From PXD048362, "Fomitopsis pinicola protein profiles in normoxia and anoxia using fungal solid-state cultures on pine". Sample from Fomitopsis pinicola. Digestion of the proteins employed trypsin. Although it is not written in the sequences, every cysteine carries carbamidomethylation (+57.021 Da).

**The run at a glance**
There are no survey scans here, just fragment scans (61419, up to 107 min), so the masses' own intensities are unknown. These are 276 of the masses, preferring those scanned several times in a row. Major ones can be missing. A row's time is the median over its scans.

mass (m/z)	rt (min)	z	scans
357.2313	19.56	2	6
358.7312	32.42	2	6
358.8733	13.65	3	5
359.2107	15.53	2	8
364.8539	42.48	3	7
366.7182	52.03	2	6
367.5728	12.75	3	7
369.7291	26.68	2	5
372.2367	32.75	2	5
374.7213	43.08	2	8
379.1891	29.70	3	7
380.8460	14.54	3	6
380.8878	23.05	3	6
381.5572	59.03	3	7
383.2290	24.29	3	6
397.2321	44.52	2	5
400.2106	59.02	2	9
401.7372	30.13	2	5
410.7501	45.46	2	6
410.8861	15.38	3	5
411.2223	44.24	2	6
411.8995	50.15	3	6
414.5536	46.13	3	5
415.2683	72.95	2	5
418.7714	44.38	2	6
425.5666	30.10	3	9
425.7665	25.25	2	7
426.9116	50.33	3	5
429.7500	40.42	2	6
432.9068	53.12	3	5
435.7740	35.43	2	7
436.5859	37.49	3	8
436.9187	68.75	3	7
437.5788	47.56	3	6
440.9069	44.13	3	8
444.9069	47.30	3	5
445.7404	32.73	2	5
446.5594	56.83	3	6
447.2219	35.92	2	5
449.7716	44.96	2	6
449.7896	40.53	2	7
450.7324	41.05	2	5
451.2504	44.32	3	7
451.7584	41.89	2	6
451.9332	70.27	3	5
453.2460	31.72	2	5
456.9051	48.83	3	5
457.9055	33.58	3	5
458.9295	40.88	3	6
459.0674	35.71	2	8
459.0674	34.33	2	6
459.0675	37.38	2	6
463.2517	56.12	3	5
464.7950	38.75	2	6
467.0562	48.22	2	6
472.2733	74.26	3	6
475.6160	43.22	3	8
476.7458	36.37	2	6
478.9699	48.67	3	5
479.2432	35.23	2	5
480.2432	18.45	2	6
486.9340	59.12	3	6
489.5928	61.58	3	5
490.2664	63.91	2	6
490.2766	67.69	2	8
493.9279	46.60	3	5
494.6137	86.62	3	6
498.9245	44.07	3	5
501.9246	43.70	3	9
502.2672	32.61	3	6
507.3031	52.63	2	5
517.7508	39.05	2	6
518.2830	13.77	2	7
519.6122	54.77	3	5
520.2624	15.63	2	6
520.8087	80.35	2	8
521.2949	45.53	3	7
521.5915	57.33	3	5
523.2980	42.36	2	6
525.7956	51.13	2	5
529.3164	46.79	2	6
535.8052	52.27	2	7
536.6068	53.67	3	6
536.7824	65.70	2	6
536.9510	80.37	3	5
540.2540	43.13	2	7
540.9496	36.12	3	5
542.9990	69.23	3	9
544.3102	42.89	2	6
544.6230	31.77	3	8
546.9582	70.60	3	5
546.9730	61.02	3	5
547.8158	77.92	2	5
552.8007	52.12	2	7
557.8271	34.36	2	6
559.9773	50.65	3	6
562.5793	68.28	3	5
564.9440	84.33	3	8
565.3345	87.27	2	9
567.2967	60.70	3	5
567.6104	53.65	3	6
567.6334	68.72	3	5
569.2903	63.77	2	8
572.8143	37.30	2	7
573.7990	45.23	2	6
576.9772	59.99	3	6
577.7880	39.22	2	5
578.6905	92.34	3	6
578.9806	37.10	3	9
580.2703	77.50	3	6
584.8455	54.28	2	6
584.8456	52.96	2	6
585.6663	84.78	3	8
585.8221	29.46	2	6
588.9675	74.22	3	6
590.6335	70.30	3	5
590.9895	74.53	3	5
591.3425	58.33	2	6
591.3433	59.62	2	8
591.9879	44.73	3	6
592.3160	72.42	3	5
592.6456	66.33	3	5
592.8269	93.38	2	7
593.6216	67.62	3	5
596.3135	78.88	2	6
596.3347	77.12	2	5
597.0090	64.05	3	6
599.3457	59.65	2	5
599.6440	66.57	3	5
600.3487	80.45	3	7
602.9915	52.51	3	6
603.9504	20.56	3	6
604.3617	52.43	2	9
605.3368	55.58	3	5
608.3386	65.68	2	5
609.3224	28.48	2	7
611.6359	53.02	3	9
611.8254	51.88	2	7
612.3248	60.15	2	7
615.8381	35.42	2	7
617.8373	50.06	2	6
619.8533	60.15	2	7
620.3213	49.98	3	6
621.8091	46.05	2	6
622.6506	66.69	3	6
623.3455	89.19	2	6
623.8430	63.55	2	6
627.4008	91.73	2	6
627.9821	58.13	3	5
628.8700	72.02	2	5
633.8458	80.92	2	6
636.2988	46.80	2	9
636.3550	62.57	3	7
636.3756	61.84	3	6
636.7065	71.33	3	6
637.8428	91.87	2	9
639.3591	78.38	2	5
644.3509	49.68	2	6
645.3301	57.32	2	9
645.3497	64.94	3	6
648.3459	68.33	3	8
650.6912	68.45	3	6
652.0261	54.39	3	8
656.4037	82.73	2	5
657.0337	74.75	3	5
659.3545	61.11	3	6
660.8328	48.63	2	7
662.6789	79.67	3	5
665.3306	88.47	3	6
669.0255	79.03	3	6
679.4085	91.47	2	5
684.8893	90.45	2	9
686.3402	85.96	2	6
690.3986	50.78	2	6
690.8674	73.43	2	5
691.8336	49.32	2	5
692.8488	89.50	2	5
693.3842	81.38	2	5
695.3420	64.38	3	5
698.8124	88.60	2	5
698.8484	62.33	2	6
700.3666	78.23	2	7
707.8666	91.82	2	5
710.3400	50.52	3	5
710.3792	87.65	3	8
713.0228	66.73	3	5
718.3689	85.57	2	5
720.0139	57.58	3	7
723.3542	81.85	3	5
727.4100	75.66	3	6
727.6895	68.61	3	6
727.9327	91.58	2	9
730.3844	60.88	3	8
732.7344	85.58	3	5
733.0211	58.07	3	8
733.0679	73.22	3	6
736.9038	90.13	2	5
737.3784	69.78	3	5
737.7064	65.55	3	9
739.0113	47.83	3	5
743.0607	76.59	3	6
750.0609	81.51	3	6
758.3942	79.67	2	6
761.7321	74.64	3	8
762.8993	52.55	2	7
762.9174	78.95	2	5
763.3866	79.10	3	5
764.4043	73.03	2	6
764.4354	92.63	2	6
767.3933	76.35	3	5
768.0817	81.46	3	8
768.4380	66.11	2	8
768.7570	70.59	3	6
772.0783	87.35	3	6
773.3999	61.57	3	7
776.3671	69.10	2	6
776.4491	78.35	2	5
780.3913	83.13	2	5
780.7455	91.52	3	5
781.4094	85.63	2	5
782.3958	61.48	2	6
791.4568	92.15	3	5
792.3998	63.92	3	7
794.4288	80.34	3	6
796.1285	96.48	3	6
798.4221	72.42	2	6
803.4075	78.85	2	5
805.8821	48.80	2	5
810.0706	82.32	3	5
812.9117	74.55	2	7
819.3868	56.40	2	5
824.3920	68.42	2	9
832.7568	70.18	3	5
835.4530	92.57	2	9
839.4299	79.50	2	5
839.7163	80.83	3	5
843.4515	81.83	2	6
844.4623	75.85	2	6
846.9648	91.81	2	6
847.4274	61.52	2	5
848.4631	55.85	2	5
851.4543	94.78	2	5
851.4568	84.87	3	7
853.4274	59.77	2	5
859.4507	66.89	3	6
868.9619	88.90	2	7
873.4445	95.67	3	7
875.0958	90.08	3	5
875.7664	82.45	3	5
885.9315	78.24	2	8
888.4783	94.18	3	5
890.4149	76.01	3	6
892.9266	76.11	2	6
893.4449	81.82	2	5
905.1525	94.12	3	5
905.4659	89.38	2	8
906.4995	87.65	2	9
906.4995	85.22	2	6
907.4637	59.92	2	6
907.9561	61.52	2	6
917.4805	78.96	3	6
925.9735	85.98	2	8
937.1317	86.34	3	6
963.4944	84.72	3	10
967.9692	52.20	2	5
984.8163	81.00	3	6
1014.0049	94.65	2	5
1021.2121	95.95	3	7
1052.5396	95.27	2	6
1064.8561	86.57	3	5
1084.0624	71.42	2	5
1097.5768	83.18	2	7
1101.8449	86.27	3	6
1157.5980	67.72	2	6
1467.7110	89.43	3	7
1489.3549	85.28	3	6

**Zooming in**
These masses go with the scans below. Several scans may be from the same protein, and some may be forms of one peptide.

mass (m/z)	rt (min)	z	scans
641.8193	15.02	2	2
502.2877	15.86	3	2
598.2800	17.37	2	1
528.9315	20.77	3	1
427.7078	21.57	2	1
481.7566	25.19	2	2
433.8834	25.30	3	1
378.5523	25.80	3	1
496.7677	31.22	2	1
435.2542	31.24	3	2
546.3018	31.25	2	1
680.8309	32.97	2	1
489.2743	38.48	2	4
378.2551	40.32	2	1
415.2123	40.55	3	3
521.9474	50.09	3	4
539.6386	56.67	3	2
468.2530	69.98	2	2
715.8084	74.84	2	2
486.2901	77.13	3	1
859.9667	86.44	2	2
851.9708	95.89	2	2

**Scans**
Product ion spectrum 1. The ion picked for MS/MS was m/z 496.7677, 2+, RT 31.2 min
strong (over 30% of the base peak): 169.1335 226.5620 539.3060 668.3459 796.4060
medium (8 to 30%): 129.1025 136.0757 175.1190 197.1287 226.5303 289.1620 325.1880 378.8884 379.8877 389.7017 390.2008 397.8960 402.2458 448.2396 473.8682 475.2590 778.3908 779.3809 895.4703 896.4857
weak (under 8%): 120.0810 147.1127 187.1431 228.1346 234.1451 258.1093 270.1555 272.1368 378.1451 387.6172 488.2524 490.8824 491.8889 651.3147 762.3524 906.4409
Match: PVQEHINR (almost certain)
Source protein: Isocitrate lyase (FOMPIDRAFT_1024615, S8E0X9, Fomitopsis schrenkii)
What each peak is: 169.13 [a2], 175.12 [y1], 197.13 [b2], 228.13 [internal VQ], 258.11 [internal QE], 270.16 [y4++], 272.14 [y2-NH3], 289.16 [y2], 325.19 [b3], 389.70 [y6-H2O++], 402.25 [y3], 448.24 [y7++], 488.25 [precursor-NH3++], 539.31 [y4], 651.31 [y5-NH3], 668.35 [y5], 778.39 [y6-H2O], 779.38 [y6-NH3], 796.41 [y6], 895.47 [y7]

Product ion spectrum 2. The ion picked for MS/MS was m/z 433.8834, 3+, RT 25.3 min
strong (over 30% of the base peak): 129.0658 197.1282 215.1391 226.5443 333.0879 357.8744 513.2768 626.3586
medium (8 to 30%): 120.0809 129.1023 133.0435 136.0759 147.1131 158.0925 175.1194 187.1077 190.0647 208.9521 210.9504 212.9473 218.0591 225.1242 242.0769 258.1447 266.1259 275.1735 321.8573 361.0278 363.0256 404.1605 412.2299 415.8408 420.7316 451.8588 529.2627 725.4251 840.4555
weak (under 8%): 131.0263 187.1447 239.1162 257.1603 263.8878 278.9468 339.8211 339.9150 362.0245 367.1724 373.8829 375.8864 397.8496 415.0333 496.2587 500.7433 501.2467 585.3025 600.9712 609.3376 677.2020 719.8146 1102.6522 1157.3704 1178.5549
Match: EIGCDVLTHQK (more likely than not); else ELGCDVLTHQK (less likely)
The I/L forms fit the peaks equally well.
Source protein: Isocitrate lyase (FOMPIDRAFT_1024615, S8E0X9, Fomitopsis schrenkii)
What each peak is (first sequence): 129.10 [y1-H2O], 133.04 [imm. C(cam)], 147.11 [y1], 215.14 [a2], 225.12 [b2-H2O], 257.16 [y2-H2O], 258.14 [y2-NH3], 275.17 [y2], 333.09 [internal GCD], 367.17 [internal THQ], 412.23 [y3], 420.73 [y7++], 496.26 [y4-NH3], 500.74 [y8++], 501.25 [y8++ isotope], 513.28 [y4], 529.26 [y9++], 609.34 [y5-NH3], 626.36 [y5], 725.43 [y6], 840.46 [y7]

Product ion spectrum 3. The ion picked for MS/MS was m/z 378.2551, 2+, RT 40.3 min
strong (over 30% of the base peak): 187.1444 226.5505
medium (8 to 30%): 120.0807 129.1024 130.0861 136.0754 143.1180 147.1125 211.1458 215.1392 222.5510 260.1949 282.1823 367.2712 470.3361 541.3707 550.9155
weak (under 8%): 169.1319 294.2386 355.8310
Match: TLAPLIK (more likely than not)
Source protein: non-specific serine/threonine protein kinase (DAEQUDRAFT_563047, A0A165LZF2, Daedalea quercina), if the peptide is right
What each peak is: 129.10 [y1-H2O], 130.09 [y1-NH3], 147.11 [y1], 187.14 [a2], 211.15 [internal PL], 215.14 [b2], 260.19 [y2], 282.18 [internal LAP], 470.34 [y4], 541.37 [y5]

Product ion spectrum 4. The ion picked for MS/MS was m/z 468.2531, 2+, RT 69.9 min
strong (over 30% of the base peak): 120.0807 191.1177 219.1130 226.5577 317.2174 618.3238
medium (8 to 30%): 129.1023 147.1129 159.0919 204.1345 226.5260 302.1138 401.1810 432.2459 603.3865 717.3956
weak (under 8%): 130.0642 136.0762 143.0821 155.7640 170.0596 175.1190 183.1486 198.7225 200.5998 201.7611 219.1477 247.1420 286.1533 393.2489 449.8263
Match: AFVWDLGK (almost certain)
Source protein: Isocitrate lyase (FOMPIDRAFT_1024615, S8E0X9, Fomitopsis schrenkii)
What each peak is: 120.08 [imm. F], 129.10 [y1-H2O], 147.11 [y1], 159.09 [imm. W], 191.12 [a2], 204.13 [y2], 219.11 [b2], 219.15 [internal FV-CO], 247.14 [internal FV], 286.15 [internal VW], 302.11 [internal WD], 317.22 [y3], 401.18 [internal VWD], 432.25 [y4], 618.32 [y5], 717.40 [y6]

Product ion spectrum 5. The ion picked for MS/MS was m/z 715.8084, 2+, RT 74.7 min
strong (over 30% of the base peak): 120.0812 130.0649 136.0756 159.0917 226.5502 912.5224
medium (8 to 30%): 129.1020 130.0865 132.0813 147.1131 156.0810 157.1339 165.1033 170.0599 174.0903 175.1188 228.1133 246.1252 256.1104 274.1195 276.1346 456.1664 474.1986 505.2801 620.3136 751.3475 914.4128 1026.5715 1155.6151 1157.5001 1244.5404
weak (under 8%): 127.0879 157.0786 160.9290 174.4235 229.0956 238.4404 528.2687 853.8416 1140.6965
Match: WSGADYMDNLMK (almost certain)
Source protein: Isocitrate lyase (FOMPIDRAFT_1024615, S8E0X9, Fomitopsis schrenkii)
What each peak is: 129.10 [y1-H2O], 130.09 [y1-NH3], 136.08 [imm. Y], 147.11 [y1], 159.09 [imm. W], 246.13 [a2], 256.11 [b2-H2O], 274.12 [b2], 505.28 [y4], 620.31 [y5], 751.35 [y6], 914.41 [y7], 1157.50 [y10], 1244.54 [y11]

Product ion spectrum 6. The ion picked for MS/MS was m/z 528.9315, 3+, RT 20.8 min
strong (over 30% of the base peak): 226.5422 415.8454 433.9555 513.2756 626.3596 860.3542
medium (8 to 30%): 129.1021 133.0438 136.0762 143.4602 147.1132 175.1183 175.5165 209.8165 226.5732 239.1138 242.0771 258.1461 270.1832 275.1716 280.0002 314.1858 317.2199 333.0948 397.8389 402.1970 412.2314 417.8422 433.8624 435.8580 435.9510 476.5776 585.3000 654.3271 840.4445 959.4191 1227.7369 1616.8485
Match: EREIGCDVLTHQK (almost certain)
Source protein: Isocitrate lyase (FOMPIDRAFT_1024615, S8E0X9, Fomitopsis schrenkii)
What each peak is: 129.10 [y1-H2O], 133.04 [imm. C(cam)], 147.11 [y1], 258.15 [y2-NH3], 275.17 [y2], 412.23 [y3], 513.28 [y4], 585.30 [b5], 626.36 [y5], 840.44 [y7], 860.35 [b7], 959.42 [b8]

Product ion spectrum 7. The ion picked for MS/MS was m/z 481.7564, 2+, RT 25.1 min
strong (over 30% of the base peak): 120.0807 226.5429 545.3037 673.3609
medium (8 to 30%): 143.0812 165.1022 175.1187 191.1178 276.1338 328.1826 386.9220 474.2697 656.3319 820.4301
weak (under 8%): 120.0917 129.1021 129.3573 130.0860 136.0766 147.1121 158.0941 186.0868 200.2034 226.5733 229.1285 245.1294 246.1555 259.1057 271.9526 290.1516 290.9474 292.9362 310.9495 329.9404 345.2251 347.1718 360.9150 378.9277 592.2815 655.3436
Match: AAFQAEVAR (almost certain)
Source protein: Isocitrate lyase (FOMPIDRAFT_1024615, S8E0X9, Fomitopsis schrenkii)
What each peak is: 120.08 [imm. F], 143.08 [b2], 158.09 [y1-NH3], 175.12 [y1], 229.13 [y2-NH3], 246.16 [y2], 276.13 [internal FQ], 290.15 [b3], 328.18 [y6-H2O++], 345.23 [y3], 347.17 [internal AFQ], 474.27 [y4], 545.30 [y5], 656.33 [y6-NH3], 673.36 [y6], 820.43 [y7]

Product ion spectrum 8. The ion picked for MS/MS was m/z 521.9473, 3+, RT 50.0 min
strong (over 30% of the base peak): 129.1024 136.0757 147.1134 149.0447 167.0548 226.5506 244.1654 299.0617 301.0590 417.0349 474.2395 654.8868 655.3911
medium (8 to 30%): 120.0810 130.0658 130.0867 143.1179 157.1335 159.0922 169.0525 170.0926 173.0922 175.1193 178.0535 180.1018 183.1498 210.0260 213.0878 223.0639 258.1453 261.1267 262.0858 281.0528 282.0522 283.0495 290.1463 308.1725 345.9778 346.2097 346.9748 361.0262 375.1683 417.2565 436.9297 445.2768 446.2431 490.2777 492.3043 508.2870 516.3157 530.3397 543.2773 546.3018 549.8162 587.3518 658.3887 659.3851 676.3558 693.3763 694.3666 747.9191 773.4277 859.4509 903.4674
Match: VAHLSWPDAAAVAQK (almost certain)
Source protein: Isocitrate lyase (FOMPIDRAFT_1024615, S8E0X9, Fomitopsis schrenkii)
What each peak is: 129.10 [y1-H2O], 130.09 [y1-NH3], 143.12 [a2], 147.11 [y1], 159.09 [imm. W], 258.15 [y2-NH3], 308.17 [b3], 346.21 [y3], 445.28 [y4], 490.28 [b5-H2O], 508.29 [b5], 516.32 [y5], 587.35 [y6], 658.39 [y7], 676.36 [b6-H2O], 694.37 [b6]

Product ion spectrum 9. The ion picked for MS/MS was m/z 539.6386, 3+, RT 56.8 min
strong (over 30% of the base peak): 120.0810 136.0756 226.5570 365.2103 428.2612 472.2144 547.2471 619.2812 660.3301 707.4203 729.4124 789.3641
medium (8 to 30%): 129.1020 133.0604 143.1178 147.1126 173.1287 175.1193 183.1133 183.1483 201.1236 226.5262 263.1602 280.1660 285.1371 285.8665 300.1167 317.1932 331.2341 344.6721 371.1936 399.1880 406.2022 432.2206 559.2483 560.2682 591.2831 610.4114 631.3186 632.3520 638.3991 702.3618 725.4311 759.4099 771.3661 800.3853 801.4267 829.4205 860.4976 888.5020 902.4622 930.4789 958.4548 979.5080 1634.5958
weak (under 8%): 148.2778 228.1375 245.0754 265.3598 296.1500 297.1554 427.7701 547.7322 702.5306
Match: RGTLPISYPSDVLAK (almost certain)
Source protein: Isocitrate lyase (FOMPIDRAFT_1024615, S8E0X9, Fomitopsis schrenkii)
What each peak is: 129.10 [y1-H2O], 136.08 [imm. Y], 147.11 [y1], 201.12 [y2-NH3], 263.16 [b5++], 300.12 [internal PSD], 331.23 [y3], 365.21 [y7++], 399.19 [internal PSDV], 428.26 [b4], 638.40 [b6], 707.42 [b7-H2O], 725.43 [b7], 729.41 [y7], 979.51 [y9]

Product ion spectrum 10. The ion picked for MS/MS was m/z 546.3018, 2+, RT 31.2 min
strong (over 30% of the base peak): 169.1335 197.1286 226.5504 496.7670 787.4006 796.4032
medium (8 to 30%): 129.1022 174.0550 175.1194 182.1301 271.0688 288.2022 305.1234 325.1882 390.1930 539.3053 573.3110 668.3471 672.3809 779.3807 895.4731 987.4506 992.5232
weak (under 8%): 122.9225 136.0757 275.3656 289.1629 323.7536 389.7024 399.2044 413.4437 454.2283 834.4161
Against scan 1, this peptide measures about 99.07 Da heavier. Shared peaks include scan 1's y1, y2, y4, y5, y6 and y7.
Match: VPVQEHINR (almost certain)
Source protein: Isocitrate lyase (FOMPIDRAFT_1024615, S8E0X9, Fomitopsis schrenkii)
What each peak is: 169.13 [a2], 175.12 [y1], 197.13 [b2], 289.16 [y2], 325.19 [internal PVQ], 389.70 [y6-H2O++], 390.19 [y6-NH3++], 454.23 [internal PVQE], 496.77 [y8++], 539.31 [y4], 668.35 [y5], 779.38 [y6-NH3], 796.40 [y6], 895.47 [y7], 992.52 [y8]

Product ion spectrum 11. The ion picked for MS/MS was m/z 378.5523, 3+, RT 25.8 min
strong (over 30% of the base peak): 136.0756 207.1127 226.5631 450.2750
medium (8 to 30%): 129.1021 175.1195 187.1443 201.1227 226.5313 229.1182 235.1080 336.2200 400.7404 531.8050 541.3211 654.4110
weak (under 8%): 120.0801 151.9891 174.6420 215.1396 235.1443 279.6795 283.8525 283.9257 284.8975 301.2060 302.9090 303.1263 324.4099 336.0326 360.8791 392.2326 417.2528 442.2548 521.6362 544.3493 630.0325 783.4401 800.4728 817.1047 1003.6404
Match: AYVELVQRR (almost certain)
Source protein: Isocitrate lyase (FOMPIDRAFT_1024615, S8E0X9, Fomitopsis schrenkii)
What each peak is: 136.08 [imm. Y], 175.12 [y1], 201.12 [internal VE-CO], 207.11 [a2], 229.12 [internal VE], 235.11 [b2], 279.68 [y4++], 336.22 [y5++], 392.23 [y6-NH3++], 400.74 [y6++], 442.25 [y3-NH3], 450.28 [y7++], 531.81 [y8++], 541.32 [y4-NH3], 654.41 [y5-NH3], 783.44 [y6-NH3], 800.47 [y6]

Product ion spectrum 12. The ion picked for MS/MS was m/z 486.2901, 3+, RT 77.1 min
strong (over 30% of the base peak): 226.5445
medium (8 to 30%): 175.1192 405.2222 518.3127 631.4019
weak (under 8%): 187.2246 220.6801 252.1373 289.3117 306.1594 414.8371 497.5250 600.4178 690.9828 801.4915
Match: KDLIINEILVMR (highly likely)
Source protein: non-specific serine/threonine protein kinase (DAEQUDRAFT_563047, A0A165LZF2, Daedalea quercina)
What each peak is: 175.12 [y1], 306.16 [y2], 518.31 [y4], 631.40 [y5]

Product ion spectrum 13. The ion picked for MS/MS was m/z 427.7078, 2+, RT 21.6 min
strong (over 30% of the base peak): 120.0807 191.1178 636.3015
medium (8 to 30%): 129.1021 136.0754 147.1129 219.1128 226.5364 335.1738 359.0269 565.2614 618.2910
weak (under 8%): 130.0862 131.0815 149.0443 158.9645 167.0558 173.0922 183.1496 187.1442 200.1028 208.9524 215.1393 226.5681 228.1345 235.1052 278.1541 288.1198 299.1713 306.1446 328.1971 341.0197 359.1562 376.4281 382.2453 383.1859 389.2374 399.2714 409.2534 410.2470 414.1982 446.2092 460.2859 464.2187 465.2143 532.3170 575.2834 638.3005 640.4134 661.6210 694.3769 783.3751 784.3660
Match: AFATEGMK (almost certain)
Source protein: Isocitrate lyase (FOMPIDRAFT_1024615, S8E0X9, Fomitopsis schrenkii)
What each peak is: 120.08 [imm. F], 129.10 [y1-H2O], 130.09 [y1-NH3], 147.11 [y1], 173.09 [internal AT], 191.12 [a2], 219.11 [b2], 278.15 [y2], 288.12 [internal TEG], 335.17 [y3], 359.16 [internal ATEG], 383.19 [y7-H2O++], 446.21 [y4-H2O], 464.22 [y4], 565.26 [y5], 618.29 [y6-H2O], 636.30 [y6], 783.38 [y7]

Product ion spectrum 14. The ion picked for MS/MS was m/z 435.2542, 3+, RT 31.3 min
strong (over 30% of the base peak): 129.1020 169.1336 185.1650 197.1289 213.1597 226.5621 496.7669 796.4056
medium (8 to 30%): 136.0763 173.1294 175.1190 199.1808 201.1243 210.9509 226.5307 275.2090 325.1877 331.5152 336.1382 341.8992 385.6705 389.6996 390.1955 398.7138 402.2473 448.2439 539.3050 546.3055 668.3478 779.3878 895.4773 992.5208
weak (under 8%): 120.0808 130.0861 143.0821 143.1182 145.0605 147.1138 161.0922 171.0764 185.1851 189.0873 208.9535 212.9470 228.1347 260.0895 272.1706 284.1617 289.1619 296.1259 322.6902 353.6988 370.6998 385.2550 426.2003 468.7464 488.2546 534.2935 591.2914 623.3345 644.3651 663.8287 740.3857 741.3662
Relative to scan 10, this peptide measures about 212.15 Da heavier. The peaks in common include scan 10's y1, y2, y4, y5, y6, y7, y8 and y8++.
Match: VLVPVQEHINR (almost certain)
Source protein: Isocitrate lyase (FOMPIDRAFT_1024615, S8E0X9, Fomitopsis schrenkii)
What each peak is: 169.13 [internal VP-CO], 175.12 [y1], 185.17 [a2], 197.13 [internal VP], 213.16 [b2], 228.13 [internal VQ], 289.16 [y2], 325.19 [internal PVQ], 331.52 [y8+++], 389.70 [y6-H2O++], 390.20 [y6-NH3++], 402.25 [y3], 448.24 [y7++], 488.25 [y8-NH3++], 496.77 [y8++], 539.31 [y4], 546.31 [y9++], 591.29 [internal PVQEH], 668.35 [y5], 796.41 [y6], 895.48 [y7], 992.52 [y8]

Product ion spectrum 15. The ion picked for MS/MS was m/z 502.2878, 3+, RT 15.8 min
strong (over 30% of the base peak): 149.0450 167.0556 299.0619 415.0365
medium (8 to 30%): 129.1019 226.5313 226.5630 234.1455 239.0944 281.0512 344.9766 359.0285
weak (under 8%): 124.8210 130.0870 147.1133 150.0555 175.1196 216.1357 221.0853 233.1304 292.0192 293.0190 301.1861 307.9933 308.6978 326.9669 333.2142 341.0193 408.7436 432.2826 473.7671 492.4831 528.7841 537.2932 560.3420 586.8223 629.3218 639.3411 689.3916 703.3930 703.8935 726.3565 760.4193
Match: VKRPYTAEQVVSK (highly likely)
Source protein: Isocitrate lyase (FOMPIDRAFT_1024615, S8E0X9, Fomitopsis schrenkii)
What each peak is: 129.10 [y1-H2O], 130.09 [y1-NH3], 147.11 [y1], 216.14 [y2-H2O], 234.15 [y2], 333.21 [y3], 408.74 [b7++], 432.28 [y4], 528.78 [b9-NH3++], 537.29 [b9++], 560.34 [y5], 586.82 [b10++], 639.34 [y11++], 689.39 [y6], 703.39 [y12++], 703.89 [y12++ isotope], 760.42 [y7]

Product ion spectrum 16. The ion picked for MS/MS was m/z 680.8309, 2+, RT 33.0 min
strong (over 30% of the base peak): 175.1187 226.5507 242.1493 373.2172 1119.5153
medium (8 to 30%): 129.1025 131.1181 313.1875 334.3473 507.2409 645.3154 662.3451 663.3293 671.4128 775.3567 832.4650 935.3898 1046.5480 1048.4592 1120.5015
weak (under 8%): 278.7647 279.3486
Match: LQAICTDADPTR (almost certain)
Source protein: non-specific serine/threonine protein kinase (DAEQUDRAFT_563047, A0A165LZF2, Daedalea quercina)
What each peak is: 175.12 [y1], 242.15 [b2], 313.19 [b3], 373.22 [y3], 775.36 [y7], 935.39 [y8], 1048.46 [y9], 1119.52 [y10]

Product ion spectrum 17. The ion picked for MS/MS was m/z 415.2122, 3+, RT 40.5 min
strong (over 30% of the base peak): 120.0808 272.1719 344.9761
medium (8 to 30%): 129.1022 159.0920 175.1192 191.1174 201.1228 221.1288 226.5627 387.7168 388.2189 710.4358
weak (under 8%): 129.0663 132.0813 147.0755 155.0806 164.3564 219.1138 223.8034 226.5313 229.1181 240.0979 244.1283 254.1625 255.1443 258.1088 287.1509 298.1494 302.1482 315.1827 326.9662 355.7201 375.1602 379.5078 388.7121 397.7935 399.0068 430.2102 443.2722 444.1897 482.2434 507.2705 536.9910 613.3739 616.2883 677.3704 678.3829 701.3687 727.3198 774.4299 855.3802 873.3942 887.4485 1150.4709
Match: VEQWWKDPR (almost certain)
Source protein: Isocitrate lyase (FOMPIDRAFT_1024615, S8E0X9, Fomitopsis schrenkii)
What each peak is: 159.09 [imm. W], 175.12 [y1], 201.12 [a2], 229.12 [b2], 254.16 [y2-H2O], 255.14 [y2-NH3], 272.17 [y2], 430.21 [internal WKD], 444.19 [internal EQW], 616.29 [internal WWKD], 701.37 [y5], 887.45 [y6]

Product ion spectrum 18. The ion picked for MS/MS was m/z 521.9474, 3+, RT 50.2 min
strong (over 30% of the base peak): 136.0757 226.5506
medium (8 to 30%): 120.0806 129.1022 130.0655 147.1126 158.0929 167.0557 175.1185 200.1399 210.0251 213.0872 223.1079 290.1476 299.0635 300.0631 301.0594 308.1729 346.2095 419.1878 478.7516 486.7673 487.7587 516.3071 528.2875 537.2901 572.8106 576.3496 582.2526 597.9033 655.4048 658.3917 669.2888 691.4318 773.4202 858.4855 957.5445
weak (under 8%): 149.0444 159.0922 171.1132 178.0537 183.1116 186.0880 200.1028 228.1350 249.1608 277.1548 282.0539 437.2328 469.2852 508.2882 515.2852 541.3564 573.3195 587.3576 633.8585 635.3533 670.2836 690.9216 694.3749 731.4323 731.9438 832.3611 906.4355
The same precursor as scan 8 and at about the same time. Recurring here: scan 8's b3, b5, b6, y1, y3, y5, y6 and y7.
Match: VAHLSWPDAAAVAQK (highly likely)
Source protein: Isocitrate lyase (FOMPIDRAFT_1024615, S8E0X9, Fomitopsis schrenkii)
What each peak is: 129.10 [y1-H2O], 147.11 [y1], 159.09 [imm. W], 171.11 [b2], 308.17 [b3], 346.21 [y3], 508.29 [b5], 516.31 [y5], 587.36 [y6], 658.39 [y7], 694.37 [b6], 773.42 [y8], 906.44 [b8]

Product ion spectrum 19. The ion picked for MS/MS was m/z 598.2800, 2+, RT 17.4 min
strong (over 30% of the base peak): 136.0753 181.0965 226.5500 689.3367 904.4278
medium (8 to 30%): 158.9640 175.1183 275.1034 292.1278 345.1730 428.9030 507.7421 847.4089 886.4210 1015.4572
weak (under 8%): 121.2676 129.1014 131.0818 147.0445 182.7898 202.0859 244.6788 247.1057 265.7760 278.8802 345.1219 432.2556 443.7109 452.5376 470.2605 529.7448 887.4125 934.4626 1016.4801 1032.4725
Match: YQGGTPCAVSR (almost certain)
Source protein: Isocitrate lyase (FOMPIDRAFT_1024615, S8E0X9, Fomitopsis schrenkii)
What each peak is: 136.08 [imm. Y], 175.12 [y1], 275.10 [b2-NH3], 292.13 [b2], 345.17 [y6++], 432.26 [y4], 443.71 [y9-H2O++], 507.74 [y10-H2O++], 689.34 [y6], 847.41 [y8], 886.42 [y9-H2O], 904.43 [y9], 1015.46 [y10-NH3]

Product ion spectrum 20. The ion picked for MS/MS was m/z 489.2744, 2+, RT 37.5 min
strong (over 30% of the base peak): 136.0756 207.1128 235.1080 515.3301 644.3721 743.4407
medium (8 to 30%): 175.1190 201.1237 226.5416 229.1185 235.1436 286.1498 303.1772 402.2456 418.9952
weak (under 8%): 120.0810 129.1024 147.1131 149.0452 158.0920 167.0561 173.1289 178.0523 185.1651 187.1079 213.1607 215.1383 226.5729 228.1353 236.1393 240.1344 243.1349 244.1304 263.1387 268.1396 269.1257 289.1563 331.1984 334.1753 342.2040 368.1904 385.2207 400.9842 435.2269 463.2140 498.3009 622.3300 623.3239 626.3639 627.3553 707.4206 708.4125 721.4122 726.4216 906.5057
Against scan 11, this peptide measures about 156.10 Da lighter. Shared peaks include scan 11's b2 and y1. Moved by the same mass: that scan's y6 to 644.37 (y5 here).
Match: AYVELVQR (almost certain)
Source protein: Isocitrate lyase (FOMPIDRAFT_1024615, S8E0X9, Fomitopsis schrenkii)
What each peak is: 136.08 [imm. Y], 158.09 [y1-NH3], 175.12 [y1], 185.17 [internal LV-CO], 201.12 [internal VE-CO], 207.11 [a2], 213.16 [internal LV], 215.14 [internal EL-CO], 228.14 [internal VQ], 229.12 [internal VE], 235.11 [b2], 235.14 [internal YV-CO], 243.13 [internal EL], 263.14 [internal YV], 286.15 [y2-NH3], 303.18 [y2], 334.18 [b3], 342.20 [internal VEL], 385.22 [y3-NH3], 402.25 [y3], 435.23 [a4], 463.21 [b4], 498.30 [y4-NH3], 515.33 [y4], 626.36 [y5-H2O], 644.37 [y5], 743.44 [y6], 906.51 [y7]

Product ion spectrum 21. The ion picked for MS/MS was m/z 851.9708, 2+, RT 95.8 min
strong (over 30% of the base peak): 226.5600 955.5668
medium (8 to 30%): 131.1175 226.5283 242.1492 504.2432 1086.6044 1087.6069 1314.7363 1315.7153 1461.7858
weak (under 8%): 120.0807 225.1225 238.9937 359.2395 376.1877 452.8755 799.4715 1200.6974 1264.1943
Match: LQFDIMGVNNLVIAR (almost certain)
Source protein: Isocitrate lyase (FOMPIDRAFT_1024615, S8E0X9, Fomitopsis schrenkii)
What each peak is: 120.08 [imm. F], 225.12 [b2-NH3], 242.15 [b2], 359.24 [y3], 376.19 [internal FDI], 504.24 [b4], 799.47 [y7], 955.57 [y9], 1086.60 [y10], 1087.61 [y10 isotope], 1461.79 [y13]

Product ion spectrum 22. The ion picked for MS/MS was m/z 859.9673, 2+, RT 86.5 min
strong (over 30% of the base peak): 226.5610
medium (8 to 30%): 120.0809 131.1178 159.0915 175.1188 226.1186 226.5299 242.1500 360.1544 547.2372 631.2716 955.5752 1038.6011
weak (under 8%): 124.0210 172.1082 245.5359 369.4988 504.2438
Compared with scan 21, this peptide measures about 15.99 Da heavier. Shared peaks include that scan's b2, b4 and y9.
Match: LQFDIM(+15.99)GVNNLVIAR (highly likely)
Source protein: Isocitrate lyase (FOMPIDRAFT_1024615, S8E0X9, Fomitopsis schrenkii)
What each peak is: 120.08 [imm. F], 175.12 [y1], 242.15 [b2], 504.24 [b4], 955.58 [y9], 1038.60 [y10-CH4SO]

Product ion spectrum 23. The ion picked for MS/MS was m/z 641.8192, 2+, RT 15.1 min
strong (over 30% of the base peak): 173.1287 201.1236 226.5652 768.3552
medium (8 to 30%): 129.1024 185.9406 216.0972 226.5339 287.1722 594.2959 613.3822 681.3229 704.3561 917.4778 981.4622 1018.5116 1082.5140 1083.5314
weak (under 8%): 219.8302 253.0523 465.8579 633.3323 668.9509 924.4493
Match: TVTGGVSSTAAM(+15.99)GK (highly likely)
Source protein: Isocitrate lyase (FOMPIDRAFT_1024615, S8E0X9, Fomitopsis schrenkii)
What each peak is: 129.10 [y1-H2O], 173.13 [a2], 201.12 [b2], 216.10 [internal TGG], 287.17 [y3-CH4SO], 594.30 [y6], 681.32 [y7], 704.36 [y8-CH4SO], 768.36 [y8], 924.45 [y10], 981.46 [y11], 1018.51 [y12-CH4SO], 1082.51 [y12]

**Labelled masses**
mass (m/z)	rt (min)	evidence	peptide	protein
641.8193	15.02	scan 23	TVTGGVSSTAAM(+15.99)GK	Isocitrate lyase (S8E0X9)
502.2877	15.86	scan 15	VKRPYTAEQVVSK	Isocitrate lyase (S8E0X9)
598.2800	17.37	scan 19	YQGGTPCAVSR	Isocitrate lyase (S8E0X9)
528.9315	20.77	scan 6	EREIGCDVLTHQK	Isocitrate lyase (S8E0X9)
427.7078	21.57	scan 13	AFATEGMK	Isocitrate lyase (S8E0X9)
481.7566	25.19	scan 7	AAFQAEVAR	Isocitrate lyase (S8E0X9)
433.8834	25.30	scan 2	EIGCDVLTHQK (I or L uncertain)	Isocitrate lyase (S8E0X9)
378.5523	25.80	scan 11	AYVELVQRR	Isocitrate lyase (S8E0X9)
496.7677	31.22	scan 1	PVQEHINR	Isocitrate lyase (S8E0X9)
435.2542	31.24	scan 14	VLVPVQEHINR	Isocitrate lyase (S8E0X9)
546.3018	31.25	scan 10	VPVQEHINR	Isocitrate lyase (S8E0X9)
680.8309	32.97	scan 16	LQAICTDADPTR	non-specific serine/threonine protein kinase (A0A165LZF2)
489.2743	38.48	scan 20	AYVELVQR	Isocitrate lyase (S8E0X9)
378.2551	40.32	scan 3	TLAPLIK (uncertain)	non-specific serine/threonine protein kinase (A0A165LZF2), if the peptide is right
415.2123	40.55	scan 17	VEQWWKDPR	Isocitrate lyase (S8E0X9)
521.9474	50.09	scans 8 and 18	VAHLSWPDAAAVAQK	Isocitrate lyase (S8E0X9)
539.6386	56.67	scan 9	RGTLPISYPSDVLAK	Isocitrate lyase (S8E0X9)
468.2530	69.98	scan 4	AFVWDLGK	Isocitrate lyase (S8E0X9)
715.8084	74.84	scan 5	WSGADYMDNLMK	Isocitrate lyase (S8E0X9)
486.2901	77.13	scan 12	KDLIINEILVMR	non-specific serine/threonine protein kinase (A0A165LZF2)
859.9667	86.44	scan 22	LQFDIM(+15.99)GVNNLVIAR	Isocitrate lyase (S8E0X9)
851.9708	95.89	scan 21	LQFDIMGVNNLVIAR	Isocitrate lyase (S8E0X9)

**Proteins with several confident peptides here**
- Scans 1, 2, 4, 5, 6, 7, 8, 9, 10, 11, 13, 14, 15, 17, 18, 19, 20, 21, 22 and 23: 18 peptides of Isocitrate lyase (FOMPIDRAFT_1024615, S8E0X9, Fomitopsis schrenkii). These scans cover residues 6-23, 27-54, 210-220, 226-240, 331-345, 369-379, 440-447 and 473-528 of its 539 residues.
- Scans 12 and 16: 2 peptides of non-specific serine/threonine protein kinase (DAEQUDRAFT_563047, A0A165LZF2, Daedalea quercina). These scans cover residues 507-518 and 559-570 of its 794 residues. Scan 3 may belong here too.